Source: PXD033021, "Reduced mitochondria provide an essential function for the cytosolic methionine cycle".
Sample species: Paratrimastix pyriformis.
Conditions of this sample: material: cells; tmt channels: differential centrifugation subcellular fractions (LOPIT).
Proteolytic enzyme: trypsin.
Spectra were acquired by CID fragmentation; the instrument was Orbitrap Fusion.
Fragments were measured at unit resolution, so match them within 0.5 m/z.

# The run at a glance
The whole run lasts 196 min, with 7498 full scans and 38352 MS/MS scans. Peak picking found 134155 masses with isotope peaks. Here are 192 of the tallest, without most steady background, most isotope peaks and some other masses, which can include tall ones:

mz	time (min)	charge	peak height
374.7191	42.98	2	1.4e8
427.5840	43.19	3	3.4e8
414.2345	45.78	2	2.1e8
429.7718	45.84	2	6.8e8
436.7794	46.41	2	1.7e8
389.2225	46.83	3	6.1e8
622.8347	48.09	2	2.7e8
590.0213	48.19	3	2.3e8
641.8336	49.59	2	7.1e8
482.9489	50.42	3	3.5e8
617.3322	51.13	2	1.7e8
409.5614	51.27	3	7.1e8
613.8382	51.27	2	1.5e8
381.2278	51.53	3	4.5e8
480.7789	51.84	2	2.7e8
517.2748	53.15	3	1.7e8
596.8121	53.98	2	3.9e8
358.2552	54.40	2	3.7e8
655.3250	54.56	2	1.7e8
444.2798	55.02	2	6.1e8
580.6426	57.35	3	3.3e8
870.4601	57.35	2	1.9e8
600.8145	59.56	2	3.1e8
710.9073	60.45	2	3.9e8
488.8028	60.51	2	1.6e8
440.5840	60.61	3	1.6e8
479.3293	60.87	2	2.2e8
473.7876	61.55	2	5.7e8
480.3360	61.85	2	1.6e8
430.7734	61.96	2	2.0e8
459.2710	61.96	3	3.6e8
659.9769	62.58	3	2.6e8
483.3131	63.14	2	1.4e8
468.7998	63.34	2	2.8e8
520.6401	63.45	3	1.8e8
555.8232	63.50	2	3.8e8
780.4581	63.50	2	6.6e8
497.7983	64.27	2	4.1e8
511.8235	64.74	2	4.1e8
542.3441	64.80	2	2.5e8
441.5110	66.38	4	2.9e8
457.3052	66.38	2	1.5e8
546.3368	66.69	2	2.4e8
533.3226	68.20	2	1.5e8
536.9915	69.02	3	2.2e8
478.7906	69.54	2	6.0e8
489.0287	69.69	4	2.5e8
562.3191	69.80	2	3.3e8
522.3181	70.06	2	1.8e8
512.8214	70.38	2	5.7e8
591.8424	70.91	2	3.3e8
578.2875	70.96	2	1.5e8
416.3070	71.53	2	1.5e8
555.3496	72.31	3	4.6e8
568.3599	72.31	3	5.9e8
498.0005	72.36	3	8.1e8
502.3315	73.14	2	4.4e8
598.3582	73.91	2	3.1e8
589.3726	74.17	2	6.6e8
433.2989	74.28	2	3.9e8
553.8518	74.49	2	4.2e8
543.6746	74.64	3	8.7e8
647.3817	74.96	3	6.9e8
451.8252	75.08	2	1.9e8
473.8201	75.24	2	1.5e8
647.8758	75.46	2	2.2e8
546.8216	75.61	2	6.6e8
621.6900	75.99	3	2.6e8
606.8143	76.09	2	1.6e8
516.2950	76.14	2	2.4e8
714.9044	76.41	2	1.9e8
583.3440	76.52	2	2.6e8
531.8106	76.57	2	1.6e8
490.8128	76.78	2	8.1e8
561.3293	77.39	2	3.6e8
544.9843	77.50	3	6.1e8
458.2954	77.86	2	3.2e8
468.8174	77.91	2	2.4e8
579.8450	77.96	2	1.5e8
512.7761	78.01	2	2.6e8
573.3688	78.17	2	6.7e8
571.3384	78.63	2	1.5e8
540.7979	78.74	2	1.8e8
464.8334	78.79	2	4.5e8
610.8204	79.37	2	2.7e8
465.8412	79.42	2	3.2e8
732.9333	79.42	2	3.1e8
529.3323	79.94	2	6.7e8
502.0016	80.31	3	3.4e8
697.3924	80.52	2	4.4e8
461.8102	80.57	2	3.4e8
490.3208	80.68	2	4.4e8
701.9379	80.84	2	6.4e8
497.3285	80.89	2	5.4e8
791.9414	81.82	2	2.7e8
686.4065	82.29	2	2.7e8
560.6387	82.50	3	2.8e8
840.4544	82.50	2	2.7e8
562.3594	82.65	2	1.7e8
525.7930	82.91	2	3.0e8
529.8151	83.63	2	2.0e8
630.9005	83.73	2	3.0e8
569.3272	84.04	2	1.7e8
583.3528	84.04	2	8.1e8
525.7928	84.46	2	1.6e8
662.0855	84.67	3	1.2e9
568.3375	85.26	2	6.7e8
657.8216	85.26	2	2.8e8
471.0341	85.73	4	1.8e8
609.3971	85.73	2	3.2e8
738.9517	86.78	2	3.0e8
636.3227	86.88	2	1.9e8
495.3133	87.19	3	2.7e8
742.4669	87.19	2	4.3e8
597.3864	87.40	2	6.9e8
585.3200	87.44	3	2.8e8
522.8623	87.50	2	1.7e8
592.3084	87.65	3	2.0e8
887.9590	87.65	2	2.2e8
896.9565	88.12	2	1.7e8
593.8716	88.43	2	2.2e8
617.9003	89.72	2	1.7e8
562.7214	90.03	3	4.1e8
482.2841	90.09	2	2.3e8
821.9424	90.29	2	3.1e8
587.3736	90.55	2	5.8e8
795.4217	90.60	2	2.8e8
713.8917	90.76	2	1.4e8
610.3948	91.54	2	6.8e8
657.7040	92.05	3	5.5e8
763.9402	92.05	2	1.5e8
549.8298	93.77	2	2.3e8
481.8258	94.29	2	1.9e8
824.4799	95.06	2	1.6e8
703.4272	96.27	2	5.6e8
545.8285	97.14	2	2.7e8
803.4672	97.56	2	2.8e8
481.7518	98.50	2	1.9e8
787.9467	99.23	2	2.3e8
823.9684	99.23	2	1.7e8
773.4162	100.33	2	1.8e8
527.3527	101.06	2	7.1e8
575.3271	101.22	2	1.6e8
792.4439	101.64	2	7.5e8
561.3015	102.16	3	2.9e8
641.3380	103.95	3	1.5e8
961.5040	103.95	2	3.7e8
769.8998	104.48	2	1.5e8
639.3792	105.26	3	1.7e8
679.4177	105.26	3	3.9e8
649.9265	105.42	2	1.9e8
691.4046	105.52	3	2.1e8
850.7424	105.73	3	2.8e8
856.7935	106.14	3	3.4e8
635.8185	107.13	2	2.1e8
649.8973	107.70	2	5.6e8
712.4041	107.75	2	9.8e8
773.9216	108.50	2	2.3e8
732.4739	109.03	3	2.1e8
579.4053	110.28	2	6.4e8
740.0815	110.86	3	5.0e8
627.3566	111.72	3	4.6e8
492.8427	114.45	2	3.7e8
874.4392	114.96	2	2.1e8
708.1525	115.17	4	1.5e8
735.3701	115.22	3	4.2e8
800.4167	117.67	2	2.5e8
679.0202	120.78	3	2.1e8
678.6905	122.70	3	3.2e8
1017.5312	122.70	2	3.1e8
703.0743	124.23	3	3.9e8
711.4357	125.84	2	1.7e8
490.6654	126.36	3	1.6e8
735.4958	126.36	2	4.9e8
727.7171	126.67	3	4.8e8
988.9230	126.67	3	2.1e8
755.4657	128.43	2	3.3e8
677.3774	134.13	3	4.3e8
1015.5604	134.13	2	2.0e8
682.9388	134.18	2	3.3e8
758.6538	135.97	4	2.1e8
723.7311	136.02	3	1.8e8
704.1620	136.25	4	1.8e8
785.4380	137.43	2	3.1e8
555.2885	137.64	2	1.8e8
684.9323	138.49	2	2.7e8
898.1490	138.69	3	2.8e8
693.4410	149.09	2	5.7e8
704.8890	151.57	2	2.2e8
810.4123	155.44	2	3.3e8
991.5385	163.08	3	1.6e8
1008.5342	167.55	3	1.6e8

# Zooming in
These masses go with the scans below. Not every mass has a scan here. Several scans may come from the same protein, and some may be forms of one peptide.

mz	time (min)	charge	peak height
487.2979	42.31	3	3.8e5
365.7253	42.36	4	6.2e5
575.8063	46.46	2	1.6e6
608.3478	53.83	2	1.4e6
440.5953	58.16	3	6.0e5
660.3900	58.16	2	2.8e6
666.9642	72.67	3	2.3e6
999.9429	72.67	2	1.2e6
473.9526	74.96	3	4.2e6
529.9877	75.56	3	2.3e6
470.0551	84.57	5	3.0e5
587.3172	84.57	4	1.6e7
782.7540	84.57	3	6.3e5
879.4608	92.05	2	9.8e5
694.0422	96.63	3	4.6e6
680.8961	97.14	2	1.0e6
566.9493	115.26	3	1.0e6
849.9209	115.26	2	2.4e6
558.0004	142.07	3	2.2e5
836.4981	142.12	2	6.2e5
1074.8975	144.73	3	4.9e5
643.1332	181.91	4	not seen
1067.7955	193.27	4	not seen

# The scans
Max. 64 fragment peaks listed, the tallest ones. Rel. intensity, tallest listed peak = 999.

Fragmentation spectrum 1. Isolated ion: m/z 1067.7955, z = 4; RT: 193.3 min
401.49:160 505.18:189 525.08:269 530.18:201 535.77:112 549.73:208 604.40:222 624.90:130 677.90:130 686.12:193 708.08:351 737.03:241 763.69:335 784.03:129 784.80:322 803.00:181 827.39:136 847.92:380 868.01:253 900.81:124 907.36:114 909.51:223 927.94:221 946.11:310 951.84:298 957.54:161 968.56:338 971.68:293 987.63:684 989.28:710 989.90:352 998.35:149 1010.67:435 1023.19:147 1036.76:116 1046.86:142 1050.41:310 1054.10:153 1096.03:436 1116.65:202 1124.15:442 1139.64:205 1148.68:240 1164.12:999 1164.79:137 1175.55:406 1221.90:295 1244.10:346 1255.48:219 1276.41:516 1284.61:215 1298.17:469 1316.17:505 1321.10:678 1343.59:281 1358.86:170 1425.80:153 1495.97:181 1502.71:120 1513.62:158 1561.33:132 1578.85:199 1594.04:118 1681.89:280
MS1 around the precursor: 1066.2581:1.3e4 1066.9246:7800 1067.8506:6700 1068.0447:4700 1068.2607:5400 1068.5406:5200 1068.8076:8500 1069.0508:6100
Explained peaks: -
Match: unknown

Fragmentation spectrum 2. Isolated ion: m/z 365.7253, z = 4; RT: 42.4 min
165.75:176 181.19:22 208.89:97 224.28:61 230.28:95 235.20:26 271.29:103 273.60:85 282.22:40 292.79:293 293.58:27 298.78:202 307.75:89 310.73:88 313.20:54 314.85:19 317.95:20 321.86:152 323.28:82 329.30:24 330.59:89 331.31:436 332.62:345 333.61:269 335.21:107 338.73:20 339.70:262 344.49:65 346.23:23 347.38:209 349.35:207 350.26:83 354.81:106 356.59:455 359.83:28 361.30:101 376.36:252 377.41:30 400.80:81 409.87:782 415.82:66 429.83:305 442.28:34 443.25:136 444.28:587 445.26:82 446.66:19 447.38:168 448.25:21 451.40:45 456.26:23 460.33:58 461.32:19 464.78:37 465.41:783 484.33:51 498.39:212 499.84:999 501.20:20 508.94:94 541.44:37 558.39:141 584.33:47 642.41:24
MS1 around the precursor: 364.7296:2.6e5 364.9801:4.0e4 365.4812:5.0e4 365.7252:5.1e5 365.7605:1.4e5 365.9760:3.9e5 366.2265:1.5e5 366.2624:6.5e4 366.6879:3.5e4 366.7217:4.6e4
Explained peaks: 376.36 = y1+ +K(tmt) | 447.38 = y2+ +A | 584.33 = y3+ +H | 292.79 = y3++ | 409.87 = y5++ +PH | 460.33 = y6++ +T | 508.94 = y7++ +P | 331.31 = b1+ +(tmt)-T | 444.28 = b2+ +L | 541.44 = b3+ +P | 642.41 = b4+ +T | 321.86 = b4++ | 429.83 = b6-H2O++ | 377.41 = y1+ 13C | 445.26 = b2+ 13C | 448.25 = y2+ 13C
Match: (tmt)-TLPTPHHAK(tmt)
Probability: 99%
Alternative assignments: none close

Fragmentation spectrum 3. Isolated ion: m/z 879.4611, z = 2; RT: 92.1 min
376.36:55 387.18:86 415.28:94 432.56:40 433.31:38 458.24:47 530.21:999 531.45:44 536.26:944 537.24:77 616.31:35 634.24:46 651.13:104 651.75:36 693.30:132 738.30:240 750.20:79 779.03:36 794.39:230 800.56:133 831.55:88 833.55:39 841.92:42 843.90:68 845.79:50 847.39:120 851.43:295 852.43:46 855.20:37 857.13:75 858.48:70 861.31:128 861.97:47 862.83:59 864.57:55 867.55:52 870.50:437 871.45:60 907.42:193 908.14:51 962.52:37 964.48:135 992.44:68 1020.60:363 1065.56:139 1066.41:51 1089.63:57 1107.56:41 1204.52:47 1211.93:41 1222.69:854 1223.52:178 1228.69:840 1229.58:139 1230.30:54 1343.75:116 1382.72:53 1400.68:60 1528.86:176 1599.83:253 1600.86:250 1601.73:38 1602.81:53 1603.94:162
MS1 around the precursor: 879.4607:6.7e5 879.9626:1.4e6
Explained peaks: 376.36 = y1+ +K(tmt) | 536.26 = y2+ +C(cam) | 651.13 = y3+ +D | 738.30 = y4+ +S | 851.43 = y5+ +L | 964.48 = y6+ +L | 1065.56 = y7+ +T | 1228.69 = y8+ +Y | 1343.75 = y9+ +D | 415.28 = b2+ +(tmt)-GQ | 530.21 = b3+ +D | 693.30 = b4+ +Y | 794.39 = b5+ +T | 907.42 = b6+ +L | 1020.60 = b7+ +L | 1107.56 = b8+ +S | 1222.69 = b9+ +D | 1382.72 = b10+ +C(cam) | 634.24 = y3-NH3+ | 833.55 = y5-H2O+ | 1089.63 = b8-H2O+ | 1204.52 = b9-H2O+ | 387.18 = a2+ | 992.44 = a7+ | 870.50 = prec-H2O++ | 537.24 = y2+ 13C | 852.43 = y5+ 13C | 1066.41 = y7+ 13C | 1223.52 = b9+ 13C | 1229.58 = y8+ 13C
Match: (tmt)-GQDYTLLSDC(cam)K(tmt)
Probability: 99%
Alternative assignments: none close

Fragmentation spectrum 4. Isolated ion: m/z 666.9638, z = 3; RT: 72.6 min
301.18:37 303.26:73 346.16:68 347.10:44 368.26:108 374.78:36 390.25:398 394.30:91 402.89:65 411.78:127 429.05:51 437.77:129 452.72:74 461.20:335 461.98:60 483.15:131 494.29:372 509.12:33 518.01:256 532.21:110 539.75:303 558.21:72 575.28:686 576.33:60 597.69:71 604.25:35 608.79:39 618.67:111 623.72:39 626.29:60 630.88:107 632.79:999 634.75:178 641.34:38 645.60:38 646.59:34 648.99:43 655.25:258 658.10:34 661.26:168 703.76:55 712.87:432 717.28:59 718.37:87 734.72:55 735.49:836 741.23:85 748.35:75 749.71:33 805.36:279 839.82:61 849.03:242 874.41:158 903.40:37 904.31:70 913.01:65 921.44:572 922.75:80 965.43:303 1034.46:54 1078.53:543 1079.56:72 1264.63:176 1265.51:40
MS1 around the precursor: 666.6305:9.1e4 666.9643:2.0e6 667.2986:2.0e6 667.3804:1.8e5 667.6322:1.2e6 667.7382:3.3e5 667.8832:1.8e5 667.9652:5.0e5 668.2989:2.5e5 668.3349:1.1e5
Explained peaks: 303.26 = y2+ +QR | 390.25 = y3+ +S | 575.28 = y5+ +GQ | 735.49 = y6+ +C(cam) | 368.26 = y6++ | 921.44 = y7+ +W | 1034.46 = y8+ +L | 518.01 = y8++ | 597.69 = y9++ +C(cam) | 626.29 = y10++ +G | 301.18 = b1+ +(tmt)-A | 532.21 = b3+ +C(cam)A | 748.35 = b5+ +ES | 965.43 = b7+ +GC(cam) | 483.15 = b7++ | 1078.53 = b8+ +L | 539.75 = b8++ | 1264.63 = b9+ +W | 632.79 = b9++ | 712.87 = b10++ +C(cam) | 741.23 = b11++ +G | 849.03 = b13++ +QS | 913.01 = b14++ +Q | 717.28 = y6-H2O+ | 718.37 = y6-NH3+ | 903.40 = y7-H2O+ | 839.82 = b13-H2O++ | 461.20 = y7++ or b2+ | 805.36 = b6+ or b12++ | 576.33 = y5+ 13C | 1079.56 = b8+ 13C | 1265.51 = b9+ 13C
Match: (tmt)-AC(cam)AESGC(cam)LWC(cam)GQSQR
Probability: 99%
Alternative assignments: none close

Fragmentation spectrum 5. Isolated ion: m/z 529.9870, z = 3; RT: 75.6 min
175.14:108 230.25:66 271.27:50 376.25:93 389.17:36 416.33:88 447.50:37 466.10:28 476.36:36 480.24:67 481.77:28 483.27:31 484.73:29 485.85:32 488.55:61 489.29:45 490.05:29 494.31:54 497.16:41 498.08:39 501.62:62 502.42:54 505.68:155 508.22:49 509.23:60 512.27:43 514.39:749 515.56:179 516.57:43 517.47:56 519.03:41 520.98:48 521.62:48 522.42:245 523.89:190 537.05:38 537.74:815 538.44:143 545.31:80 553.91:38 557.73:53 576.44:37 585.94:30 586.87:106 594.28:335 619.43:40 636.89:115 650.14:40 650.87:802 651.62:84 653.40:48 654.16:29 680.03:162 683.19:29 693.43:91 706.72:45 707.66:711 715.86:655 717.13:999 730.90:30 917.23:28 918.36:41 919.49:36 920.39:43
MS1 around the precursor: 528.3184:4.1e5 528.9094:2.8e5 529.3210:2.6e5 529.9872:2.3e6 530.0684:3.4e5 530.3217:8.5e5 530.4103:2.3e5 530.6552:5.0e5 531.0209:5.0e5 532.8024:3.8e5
Explained peaks: 175.14 = y1+ +R | 514.39 = y4+ +LLI | 522.42 = y7++ +GK(tmt)D | 586.87 = y8++ +E | 651.62 = y9++ +E | 416.33 = b2+ +(tmt)-GE | 545.31 = b3+ +E | 537.74 = b6++ +GK(tmt)D | 594.28 = b7++ +L | 650.87 = b8++ +L | 707.66 = b9++ +I | 515.56 = y4+ 13C
Match: (tmt)-GEEGK(tmt)DLLIR
Probability: 99%
Alternative assignments: none close

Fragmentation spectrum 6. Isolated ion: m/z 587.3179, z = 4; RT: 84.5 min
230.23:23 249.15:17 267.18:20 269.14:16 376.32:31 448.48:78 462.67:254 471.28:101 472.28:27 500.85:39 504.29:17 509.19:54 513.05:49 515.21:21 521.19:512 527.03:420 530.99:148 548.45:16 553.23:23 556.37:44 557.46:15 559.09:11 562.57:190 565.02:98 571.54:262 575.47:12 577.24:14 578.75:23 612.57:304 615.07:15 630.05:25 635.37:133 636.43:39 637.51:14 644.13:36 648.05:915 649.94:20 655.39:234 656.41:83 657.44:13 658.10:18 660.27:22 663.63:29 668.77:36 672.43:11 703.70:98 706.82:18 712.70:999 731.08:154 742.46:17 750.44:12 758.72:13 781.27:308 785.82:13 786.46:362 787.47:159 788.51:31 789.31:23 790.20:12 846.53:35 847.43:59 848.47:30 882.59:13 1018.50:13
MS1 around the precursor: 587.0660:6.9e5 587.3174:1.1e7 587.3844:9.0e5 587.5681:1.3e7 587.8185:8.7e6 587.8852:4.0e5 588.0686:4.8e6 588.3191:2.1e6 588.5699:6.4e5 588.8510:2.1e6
Explained peaks: 376.32 = y1+ +K(tmt) | 635.37 = y3+ +MQ | 847.43 = y5+ +PD | 530.99 = y7++ +GR | 612.57 = y8++ +Y | 648.05 = y9++ +A | 712.70 = y10++ +E | 781.27 = y11++ +H | 521.19 = y11+++ | 846.53 = y12++ +M | 471.28 = b3+ +(tmt)-LGA | 655.39 = b5+ +IA | 786.46 = b6+ +M | 462.67 = b7++ +H | 527.03 = b8++ +E | 562.57 = b9++ +A | 571.54 = b14+++ | 556.37 = a4+ | 472.28 = b3+ 13C | 636.43 = y3+ 13C | 656.41 = b5+ 13C | 787.47 = b6+ 13C | 848.47 = y5+ 13C
Match: (tmt)-LGAIAMHEAYGRPDMQK(tmt)
Probability: 99%
Alternative assignments: none close

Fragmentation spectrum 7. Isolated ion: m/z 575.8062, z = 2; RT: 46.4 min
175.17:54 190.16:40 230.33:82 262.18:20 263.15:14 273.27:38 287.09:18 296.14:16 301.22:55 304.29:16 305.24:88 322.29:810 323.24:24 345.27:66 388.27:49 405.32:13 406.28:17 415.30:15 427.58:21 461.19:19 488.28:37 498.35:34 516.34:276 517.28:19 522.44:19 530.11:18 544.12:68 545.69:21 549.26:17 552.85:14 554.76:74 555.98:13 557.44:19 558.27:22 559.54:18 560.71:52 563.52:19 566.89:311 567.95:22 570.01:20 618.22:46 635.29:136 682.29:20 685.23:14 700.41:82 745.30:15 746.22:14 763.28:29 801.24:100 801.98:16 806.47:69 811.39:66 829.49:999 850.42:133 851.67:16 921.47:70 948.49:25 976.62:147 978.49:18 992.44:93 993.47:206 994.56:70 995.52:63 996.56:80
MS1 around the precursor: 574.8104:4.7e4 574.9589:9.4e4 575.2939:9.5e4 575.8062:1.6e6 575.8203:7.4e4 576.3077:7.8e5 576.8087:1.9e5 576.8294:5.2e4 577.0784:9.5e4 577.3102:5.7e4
Explained peaks: 175.17 = y1+ +R | 322.29 = y2+ +F | 635.29 = y5+ +PSE | 763.28 = y6+ +Q | 850.42 = y7+ +S | 301.22 = b1+ +(tmt)-A | 388.27 = b2+ +S | 516.34 = b3+ +Q | 700.41 = b5+ +PS | 829.49 = b6+ +E | 976.62 = b7+ +F | 305.24 = y2-NH3+ | 498.35 = b3-H2O+ | 811.39 = b6-H2O+ | 273.27 = a1+ | 488.28 = a3+ | 948.49 = a7+ | 566.89 = prec-H2O++ | 517.28 = b3+ 13C
Match: (tmt)-ASQPSEFR
Probability: 99%
Alternative assignments: none close

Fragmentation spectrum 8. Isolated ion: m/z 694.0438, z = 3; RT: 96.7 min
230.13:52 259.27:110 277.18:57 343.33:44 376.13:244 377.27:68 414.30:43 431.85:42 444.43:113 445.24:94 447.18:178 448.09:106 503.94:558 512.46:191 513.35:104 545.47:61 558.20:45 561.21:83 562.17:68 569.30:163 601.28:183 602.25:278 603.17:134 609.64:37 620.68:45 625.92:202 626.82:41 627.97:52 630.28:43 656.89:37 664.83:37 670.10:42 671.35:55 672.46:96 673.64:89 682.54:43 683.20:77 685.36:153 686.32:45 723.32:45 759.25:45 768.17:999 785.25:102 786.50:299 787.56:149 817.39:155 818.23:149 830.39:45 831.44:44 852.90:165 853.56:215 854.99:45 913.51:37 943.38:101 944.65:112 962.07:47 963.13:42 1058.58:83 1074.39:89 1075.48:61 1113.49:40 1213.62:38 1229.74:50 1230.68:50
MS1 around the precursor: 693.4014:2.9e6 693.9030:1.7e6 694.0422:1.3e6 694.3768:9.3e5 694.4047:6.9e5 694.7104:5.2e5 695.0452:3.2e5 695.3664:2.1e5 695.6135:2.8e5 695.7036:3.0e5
Explained peaks: 431.85 = y3++ +EK(tmt)K(tmt) | 503.94 = y5++ +GS | 561.21 = y6++ +D | 625.92 = y7++ +E | 768.17 = y9++ +HF | 512.46 = y9+++ | 817.39 = y10++ +V | 602.25 = y12+++ +VA | 277.18 = b2+ +(ac)-SF | 447.18 = b4+ +VA | 683.20 = b6+ +VH | 830.39 = b7+ +F | 1074.39 = b9+ +ED | 609.64 = b11++ +GS | 1113.49 = b10-H2O+ | 376.13 = b3+ or y1+ | 569.30 = y11+++ or b13+++ | 852.90 = b13++ or y11++ | 1075.48 = b9+ 13C
Match: (ac)-SFVAVHFEDGSEK(tmt)K(tmt)
Probability: 95%
Alternative assignments: none close

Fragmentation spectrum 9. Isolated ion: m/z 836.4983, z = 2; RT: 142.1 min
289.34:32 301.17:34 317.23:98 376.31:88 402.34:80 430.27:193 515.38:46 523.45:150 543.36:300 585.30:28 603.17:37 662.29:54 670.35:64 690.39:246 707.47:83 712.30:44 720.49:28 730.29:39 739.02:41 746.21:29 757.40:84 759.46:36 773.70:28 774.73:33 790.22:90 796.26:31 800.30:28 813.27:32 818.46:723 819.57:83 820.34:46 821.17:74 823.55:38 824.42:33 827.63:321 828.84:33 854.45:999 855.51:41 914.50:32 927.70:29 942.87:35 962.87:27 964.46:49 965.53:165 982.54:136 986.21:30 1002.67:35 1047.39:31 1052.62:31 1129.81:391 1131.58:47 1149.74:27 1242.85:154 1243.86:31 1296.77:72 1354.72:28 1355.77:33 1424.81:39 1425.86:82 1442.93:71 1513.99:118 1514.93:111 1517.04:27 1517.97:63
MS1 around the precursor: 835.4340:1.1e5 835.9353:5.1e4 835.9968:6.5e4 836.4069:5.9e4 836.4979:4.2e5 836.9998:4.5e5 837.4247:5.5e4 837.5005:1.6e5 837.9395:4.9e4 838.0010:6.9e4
Explained peaks: 376.31 = y1+ +K(tmt) | 523.45 = y2+ +F | 670.35 = y3+ +F | 757.40 = y4+ +S | 854.45 = y5+ +P | 982.54 = y6+ +Q | 1129.81 = y7+ +F | 1242.85 = y8+ +L | 1355.77 = y9+ +L | 317.23 = b1+ +(tmt)-S | 430.27 = b2+ +L | 543.36 = b3+ +L | 690.39 = b4+ +F | 818.46 = b5+ +Q | 1002.67 = b7+ +PS | 1149.74 = b8+ +F | 1296.77 = b9+ +F | 964.46 = y6-H2O+ | 965.53 = y6-NH3+ | 1131.58 = b8-H2O+ | 289.34 = a1+ | 402.34 = a2+ | 515.38 = a3+ | 827.63 = prec-H2O++ | 819.57 = b5+ 13C | 855.51 = y5+ 13C | 1243.86 = y8+ 13C
Match: (tmt)-SLLFQPSFFK(tmt)
Probability: 99%
Alternative assignments: none close

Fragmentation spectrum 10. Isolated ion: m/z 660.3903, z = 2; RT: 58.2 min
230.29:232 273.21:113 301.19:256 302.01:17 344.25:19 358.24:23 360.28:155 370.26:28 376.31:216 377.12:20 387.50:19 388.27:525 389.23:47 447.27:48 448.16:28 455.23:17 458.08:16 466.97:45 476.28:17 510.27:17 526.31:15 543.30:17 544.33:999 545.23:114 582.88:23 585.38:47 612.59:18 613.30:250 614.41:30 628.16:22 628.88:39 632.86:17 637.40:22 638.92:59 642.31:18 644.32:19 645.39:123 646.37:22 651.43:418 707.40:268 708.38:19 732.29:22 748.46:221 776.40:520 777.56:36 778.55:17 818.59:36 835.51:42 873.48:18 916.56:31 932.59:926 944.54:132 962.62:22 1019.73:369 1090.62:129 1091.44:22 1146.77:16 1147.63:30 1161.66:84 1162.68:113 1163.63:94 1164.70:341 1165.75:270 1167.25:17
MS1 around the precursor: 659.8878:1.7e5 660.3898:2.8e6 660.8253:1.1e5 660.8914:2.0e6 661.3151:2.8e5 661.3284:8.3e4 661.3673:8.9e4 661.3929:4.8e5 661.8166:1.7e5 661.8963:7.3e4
Explained peaks: 376.31 = y1+ +K(tmt) | 447.27 = y2+ +A | 544.33 = y3+ +P | 707.40 = y4+ +Y | 835.51 = y5+ +Q | 932.59 = y6+ +P | 466.97 = y6++ | 1019.73 = y7+ +S | 301.19 = b1+ +(tmt)-A | 388.27 = b2+ +S | 613.30 = b4+ +PQ | 776.40 = b5+ +Y | 873.48 = b6+ +P | 944.54 = b7+ +A | 358.24 = y1-H2O+ | 818.59 = y5-NH3+ | 370.26 = b2-H2O+ | 273.21 = a1+ | 360.28 = a2+ | 585.38 = a4+ | 748.46 = a5+ | 916.56 = a7+ | 651.43 = prec-H2O++ | 377.12 = y1+ 13C | 389.23 = b2+ 13C | 545.23 = y3+ 13C | 614.41 = b4+ 13C | 708.38 = y4+ 13C | 777.56 = b5+ 13C
Match: (tmt)-ASPQYPAK(tmt)
Probability: 99%
Alternative assignments: none close

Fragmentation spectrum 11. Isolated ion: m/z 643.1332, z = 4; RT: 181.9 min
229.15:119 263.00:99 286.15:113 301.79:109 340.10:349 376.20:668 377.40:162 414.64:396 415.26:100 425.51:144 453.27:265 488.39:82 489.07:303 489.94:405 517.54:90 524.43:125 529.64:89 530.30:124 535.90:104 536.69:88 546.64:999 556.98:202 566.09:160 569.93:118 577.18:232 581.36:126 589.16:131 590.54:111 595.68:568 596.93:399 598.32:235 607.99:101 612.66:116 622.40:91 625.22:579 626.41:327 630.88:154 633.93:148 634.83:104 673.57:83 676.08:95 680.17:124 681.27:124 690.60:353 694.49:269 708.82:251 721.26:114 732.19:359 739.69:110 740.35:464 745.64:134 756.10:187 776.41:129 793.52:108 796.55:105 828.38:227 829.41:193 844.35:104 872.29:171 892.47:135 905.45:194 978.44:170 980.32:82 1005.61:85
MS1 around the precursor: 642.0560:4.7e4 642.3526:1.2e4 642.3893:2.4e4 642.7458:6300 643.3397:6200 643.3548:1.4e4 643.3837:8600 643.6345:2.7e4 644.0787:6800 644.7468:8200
Explained peaks: 376.20 = y1+ +K(tmt) | 489.07 = y2+ +L | 301.79 = y3++ +I | 828.38 = y5+ +PE | 414.64 = y5++ | 535.90 = y7++ +EL | 690.60 = y10++ +VPL | 740.35 = y11++ +V | 796.55 = y12++ +I | 721.26 = b4+ | 978.44 = b6+ +EQ | 377.40 = y1+ 13C
Match: (tmt)-IFC(cam)AEQIVVPLELPEILK(tmt)
Probability: 99%
Alternative assignments: none close

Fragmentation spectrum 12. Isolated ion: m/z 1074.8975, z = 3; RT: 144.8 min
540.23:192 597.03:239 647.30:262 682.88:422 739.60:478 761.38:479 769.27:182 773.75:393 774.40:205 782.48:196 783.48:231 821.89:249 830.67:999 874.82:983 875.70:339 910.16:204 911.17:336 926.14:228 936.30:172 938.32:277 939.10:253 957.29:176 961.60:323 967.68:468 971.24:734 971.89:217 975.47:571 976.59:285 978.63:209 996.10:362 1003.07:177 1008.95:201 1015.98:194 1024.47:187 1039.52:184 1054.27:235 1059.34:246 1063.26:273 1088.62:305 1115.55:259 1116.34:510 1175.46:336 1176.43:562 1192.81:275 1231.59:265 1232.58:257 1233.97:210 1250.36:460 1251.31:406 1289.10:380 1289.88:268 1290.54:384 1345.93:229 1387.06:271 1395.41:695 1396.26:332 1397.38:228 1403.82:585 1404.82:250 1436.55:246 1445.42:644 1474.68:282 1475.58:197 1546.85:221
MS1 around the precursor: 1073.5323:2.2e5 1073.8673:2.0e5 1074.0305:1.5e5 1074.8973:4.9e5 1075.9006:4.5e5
Explained peaks: 647.30 = y5+ | 761.38 = y6+ +N | 975.47 = y8+ +TL | 1088.62 = y9+ +L | 1403.82 = y13+ | 1474.68 = y14+ +A | 773.75 = y15++ +A | 540.23 = b8++ | 1192.81 = b9+ +L | 597.03 = b9++ | 682.88 = b11++ +GD | 739.60 = b12++ +L | 967.68 = b17++ | 996.10 = b18++ +G | 1024.47 = b19++ +G | 1289.10 = b24++ | 1395.41 = b26++ +NV | 978.63 = y19-H2O++ | 1546.85 = b13-H2O+ | 874.82 = b15++ or y7+ | 1175.46 = y10+ or b22++ | 1231.59 = b23++ or b10-H2O+ | 1345.93 = b25++ or y26-H2O++ | 976.59 = y8+ 13C | 1404.82 = y13+ 13C | 1475.58 = y14+ 13C
Match: (tmt)-IDGHLNEALGDLSLAANGGSLTLNNVVC(cam)R
Probability: 99%
Alternative assignments: none close

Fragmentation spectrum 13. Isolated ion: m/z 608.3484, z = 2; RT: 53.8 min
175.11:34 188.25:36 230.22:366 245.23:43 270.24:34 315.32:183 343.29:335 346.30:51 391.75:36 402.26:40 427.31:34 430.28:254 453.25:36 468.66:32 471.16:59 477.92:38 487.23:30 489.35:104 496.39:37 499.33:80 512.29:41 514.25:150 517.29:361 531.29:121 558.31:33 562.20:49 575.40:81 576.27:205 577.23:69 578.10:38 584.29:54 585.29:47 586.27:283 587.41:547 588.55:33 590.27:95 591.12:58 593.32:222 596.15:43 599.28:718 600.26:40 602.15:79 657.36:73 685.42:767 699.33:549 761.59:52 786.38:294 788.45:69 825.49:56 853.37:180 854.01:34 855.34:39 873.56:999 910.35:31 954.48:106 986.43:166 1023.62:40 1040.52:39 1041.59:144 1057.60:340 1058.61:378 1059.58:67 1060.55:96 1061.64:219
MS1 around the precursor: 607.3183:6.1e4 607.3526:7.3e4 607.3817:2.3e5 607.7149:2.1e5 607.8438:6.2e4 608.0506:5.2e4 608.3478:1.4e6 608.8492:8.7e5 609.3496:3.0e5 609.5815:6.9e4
Explained peaks: 175.11 = y1+ +R | 531.29 = y5+ | 699.33 = y7+ +PA | 786.38 = y8+ +S | 873.56 = y9+ +S | 343.29 = b1+ +(tmt)-L | 430.28 = b2+ +S | 517.29 = b3+ +S | 685.42 = b5+ +PA | 853.37 = b7+ +PA | 954.48 = b8+ +T | 1041.59 = b9+ +S | 514.25 = y5-NH3+ | 584.29 = y6-H2O+ | 855.34 = y9-H2O+ | 499.33 = b3-H2O+ | 1023.62 = b9-H2O+ | 315.32 = a1+ | 402.26 = a2+ | 489.35 = a3+ | 586.27 = a4+ | 657.36 = a5+ | 825.49 = a7+ | 599.28 = prec-H2O++
Match: (tmt)-LSSPAPATSR
Probability: 99%
Alternative assignments: none close

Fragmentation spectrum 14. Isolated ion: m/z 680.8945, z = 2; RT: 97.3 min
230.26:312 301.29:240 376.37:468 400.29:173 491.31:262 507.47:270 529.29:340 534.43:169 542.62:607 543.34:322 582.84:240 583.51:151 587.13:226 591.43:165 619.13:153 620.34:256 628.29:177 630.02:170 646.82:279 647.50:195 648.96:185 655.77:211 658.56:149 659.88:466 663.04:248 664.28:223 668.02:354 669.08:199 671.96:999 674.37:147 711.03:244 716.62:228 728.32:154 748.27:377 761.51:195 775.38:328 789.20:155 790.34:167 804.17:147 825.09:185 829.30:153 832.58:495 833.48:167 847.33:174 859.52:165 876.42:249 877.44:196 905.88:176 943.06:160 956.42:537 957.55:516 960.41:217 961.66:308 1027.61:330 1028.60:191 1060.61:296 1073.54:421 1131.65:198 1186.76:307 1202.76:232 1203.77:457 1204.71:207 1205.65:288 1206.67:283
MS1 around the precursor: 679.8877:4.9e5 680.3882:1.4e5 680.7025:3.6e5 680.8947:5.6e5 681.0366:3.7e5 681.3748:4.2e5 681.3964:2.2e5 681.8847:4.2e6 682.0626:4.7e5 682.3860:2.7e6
Explained peaks: 761.51 = y6+ | 832.58 = y7+ +A | 961.66 = y8+ +E | 1060.61 = y9+ +V | 301.29 = b1+ +(tmt)-A | 400.29 = b2+ +V | 529.29 = b3+ +E | 847.33 = b6+ +AC(cam)S | 960.41 = b7+ +I | 1073.54 = b8+ +L | 1186.76 = b9+ +L | 671.96 = prec-H2O++ | 833.48 = y7+ 13C
Match: (tmt)-AVEAC(cam)SILLR
Probability: 95%
Alternative assignments: none close

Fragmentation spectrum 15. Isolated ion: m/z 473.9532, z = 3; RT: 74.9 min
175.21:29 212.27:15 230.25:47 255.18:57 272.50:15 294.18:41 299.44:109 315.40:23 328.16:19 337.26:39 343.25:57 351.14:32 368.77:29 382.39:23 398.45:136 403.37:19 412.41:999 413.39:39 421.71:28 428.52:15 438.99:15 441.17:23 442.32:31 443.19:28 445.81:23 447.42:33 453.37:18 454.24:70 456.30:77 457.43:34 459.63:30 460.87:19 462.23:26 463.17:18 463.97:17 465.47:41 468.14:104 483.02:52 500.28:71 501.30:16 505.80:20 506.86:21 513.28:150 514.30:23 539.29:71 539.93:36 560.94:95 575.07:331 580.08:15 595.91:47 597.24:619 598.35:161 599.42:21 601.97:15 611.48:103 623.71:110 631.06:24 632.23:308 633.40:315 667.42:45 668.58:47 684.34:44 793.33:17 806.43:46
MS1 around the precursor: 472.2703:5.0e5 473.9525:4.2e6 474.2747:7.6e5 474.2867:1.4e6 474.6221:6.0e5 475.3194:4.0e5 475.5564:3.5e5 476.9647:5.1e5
Explained peaks: 175.21 = y1+ +R | 500.28 = y4+ +PMP | 597.24 = y5+ +P | 299.44 = y5++ | 454.24 = y8++ +PGR | 539.29 = y10++ +LG | 343.25 = b1+ +(tmt)-L | 456.30 = b2+ +L | 513.28 = b3+ +G | 667.42 = b5+ +PG | 412.41 = b6++ +R | 575.07 = b9++ +PPM | 623.71 = b10++ +P | 468.14 = prec-H2O+++ | 501.30 = y4+ 13C | 514.30 = b3+ 13C | 598.35 = y5+ 13C
Match: (tmt)-LLGPGRPPMPR
Probability: 99%
Alternative assignments: none close

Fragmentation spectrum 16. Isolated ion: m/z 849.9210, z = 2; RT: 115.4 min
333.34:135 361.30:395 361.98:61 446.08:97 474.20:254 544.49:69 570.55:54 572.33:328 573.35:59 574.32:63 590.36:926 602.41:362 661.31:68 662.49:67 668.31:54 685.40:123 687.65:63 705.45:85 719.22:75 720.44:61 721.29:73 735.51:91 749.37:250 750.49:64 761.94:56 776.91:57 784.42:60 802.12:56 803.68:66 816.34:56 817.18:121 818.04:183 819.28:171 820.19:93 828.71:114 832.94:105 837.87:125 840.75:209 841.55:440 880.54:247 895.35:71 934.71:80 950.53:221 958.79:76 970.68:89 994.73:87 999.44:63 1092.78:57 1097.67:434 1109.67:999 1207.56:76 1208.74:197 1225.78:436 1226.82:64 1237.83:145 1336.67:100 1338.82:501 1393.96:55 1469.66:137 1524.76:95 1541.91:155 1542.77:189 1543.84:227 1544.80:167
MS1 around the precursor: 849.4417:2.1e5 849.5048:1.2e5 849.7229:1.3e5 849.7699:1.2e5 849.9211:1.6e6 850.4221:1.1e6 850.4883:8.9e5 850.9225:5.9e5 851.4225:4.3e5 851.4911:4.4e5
Explained peaks: 590.36 = y5+ | 705.45 = y6+ +D | 950.53 = y8+ +MN | 1097.67 = y9+ +F | 1225.78 = y10+ +Q | 1338.82 = y11+ +I | 361.30 = b1+ +(tmt)-M | 474.20 = b2+ +I | 602.41 = b3+ +Q | 749.37 = b4+ +F | 880.54 = b5+ +M | 994.73 = b6+ +N | 1109.67 = b7+ +D | 1237.83 = b8+ +Q | 1336.67 = b9+ +V | 1393.96 = b10+ +G | 1524.76 = b11+ +M | 572.33 = y5-H2O+ | 1207.56 = y10-H2O+ | 1208.74 = y10-NH3+ | 1092.78 = b7-NH3+ | 333.34 = a1+ | 574.32 = a3+ | 840.75 = prec-H2O++ | 750.49 = b4+ 13C | 1226.82 = y10+ 13C
Match: (tmt)-MIQFMNDQVGMR
Probability: 99%
Alternative assignments: none close

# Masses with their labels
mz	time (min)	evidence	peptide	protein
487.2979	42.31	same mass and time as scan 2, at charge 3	(tmt)-TLPTPHHAK(tmt)	FERM domain-containing protein (A0ABQ8UT07)
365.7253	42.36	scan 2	(tmt)-TLPTPHHAK(tmt)	FERM domain-containing protein (A0ABQ8UT07)
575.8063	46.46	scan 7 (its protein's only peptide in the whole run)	(tmt)-ASQPSEFR	Parkin coregulated protein (A0ABQ8UMG7) (rests on one peptide)
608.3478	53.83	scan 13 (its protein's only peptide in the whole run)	(tmt)-LSSPAPATSR	Calcineurin-like phosphoesterase domain-containing protein (A0ABQ8UIX6) (rests on one peptide)
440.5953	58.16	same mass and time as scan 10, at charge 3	(tmt)-ASPQYPAK(tmt)	DNA mismatch repair protein MutS (A0ABQ8UV48)
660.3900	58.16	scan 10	(tmt)-ASPQYPAK(tmt)	DNA mismatch repair protein MutS (A0ABQ8UV48)
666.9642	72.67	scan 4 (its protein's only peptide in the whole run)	(tmt)-AC(cam)AESGC(cam)LWC(cam)GQSQR	PSI domain-containing protein (A0ABQ8UE38) (rests on one peptide)
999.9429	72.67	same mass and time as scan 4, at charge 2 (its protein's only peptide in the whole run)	(tmt)-AC(cam)AESGC(cam)LWC(cam)GQSQR	PSI domain-containing protein (A0ABQ8UE38) (rests on one peptide)
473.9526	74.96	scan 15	(tmt)-LLGPGRPPMPR	DNA mismatch repair protein MutS (A0ABQ8UV48)
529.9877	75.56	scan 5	(tmt)-GEEGK(tmt)DLLIR	DNA mismatch repair protein MutS (A0ABQ8UV48)
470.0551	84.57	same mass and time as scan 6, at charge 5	(tmt)-LGAIAMHEAYGRPDMQK(tmt)	FERM domain-containing protein (A0ABQ8UT07)
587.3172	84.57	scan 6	(tmt)-LGAIAMHEAYGRPDMQK(tmt)	FERM domain-containing protein (A0ABQ8UT07)
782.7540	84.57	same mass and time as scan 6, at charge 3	(tmt)-LGAIAMHEAYGRPDMQK(tmt)	FERM domain-containing protein (A0ABQ8UT07)
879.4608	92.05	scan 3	(tmt)-GQDYTLLSDC(cam)K(tmt)	Adhesin domain-containing protein (A0ABQ8UMH5)
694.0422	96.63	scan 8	(ac)-SFVAVHFEDGSEK(tmt)K(tmt)	FERM domain-containing protein (A0ABQ8UT07)
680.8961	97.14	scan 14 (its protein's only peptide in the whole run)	(tmt)-AVEAC(cam)SILLR	Regulatory protein SIR2 homolog 7 (A0ABQ8UK49) (rests on one peptide)
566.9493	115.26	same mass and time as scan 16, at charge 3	(tmt)-MIQFMNDQVGMR	DNA mismatch repair protein MutS (A0ABQ8UV48)
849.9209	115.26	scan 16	(tmt)-MIQFMNDQVGMR	DNA mismatch repair protein MutS (A0ABQ8UV48)
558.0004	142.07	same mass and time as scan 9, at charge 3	(tmt)-SLLFQPSFFK(tmt)	Adhesin domain-containing protein (A0ABQ8UMH5)
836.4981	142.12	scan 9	(tmt)-SLLFQPSFFK(tmt)	Adhesin domain-containing protein (A0ABQ8UMH5)
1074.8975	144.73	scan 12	(tmt)-IDGHLNEALGDLSLAANGGSLTLNNVVC(cam)R	Adhesin domain-containing protein (A0ABQ8UMH5)
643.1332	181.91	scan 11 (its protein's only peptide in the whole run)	(tmt)-IFC(cam)AEQIVVPLELPEILK(tmt)	Radial spoke protein 11 (A0ABQ8UMA9) (rests on one peptide)
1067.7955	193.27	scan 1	unknown	-

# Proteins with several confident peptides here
- Scans 2, 6 and 8: 3 peptides of FERM domain-containing protein (PAPYR_3103, A0ABQ8UT07). These scans cover residues 2-15, 115-131 and 179-187 of its 352 residues.
- Scans 3, 9 and 12: 3 peptides of Adhesin domain-containing protein (PAPYR_3723, A0ABQ8UMH5). These scans cover residues 91-100, 133-161 and 358-368 of its 452 residues.
- Scans 5, 10, 15 and 16: 4 peptides of DNA mismatch repair protein MutS (PAPYR_760, A0ABQ8UV48). These scans cover residues 13-20, 59-70, 153-162 and 429-439 of its 585 residues.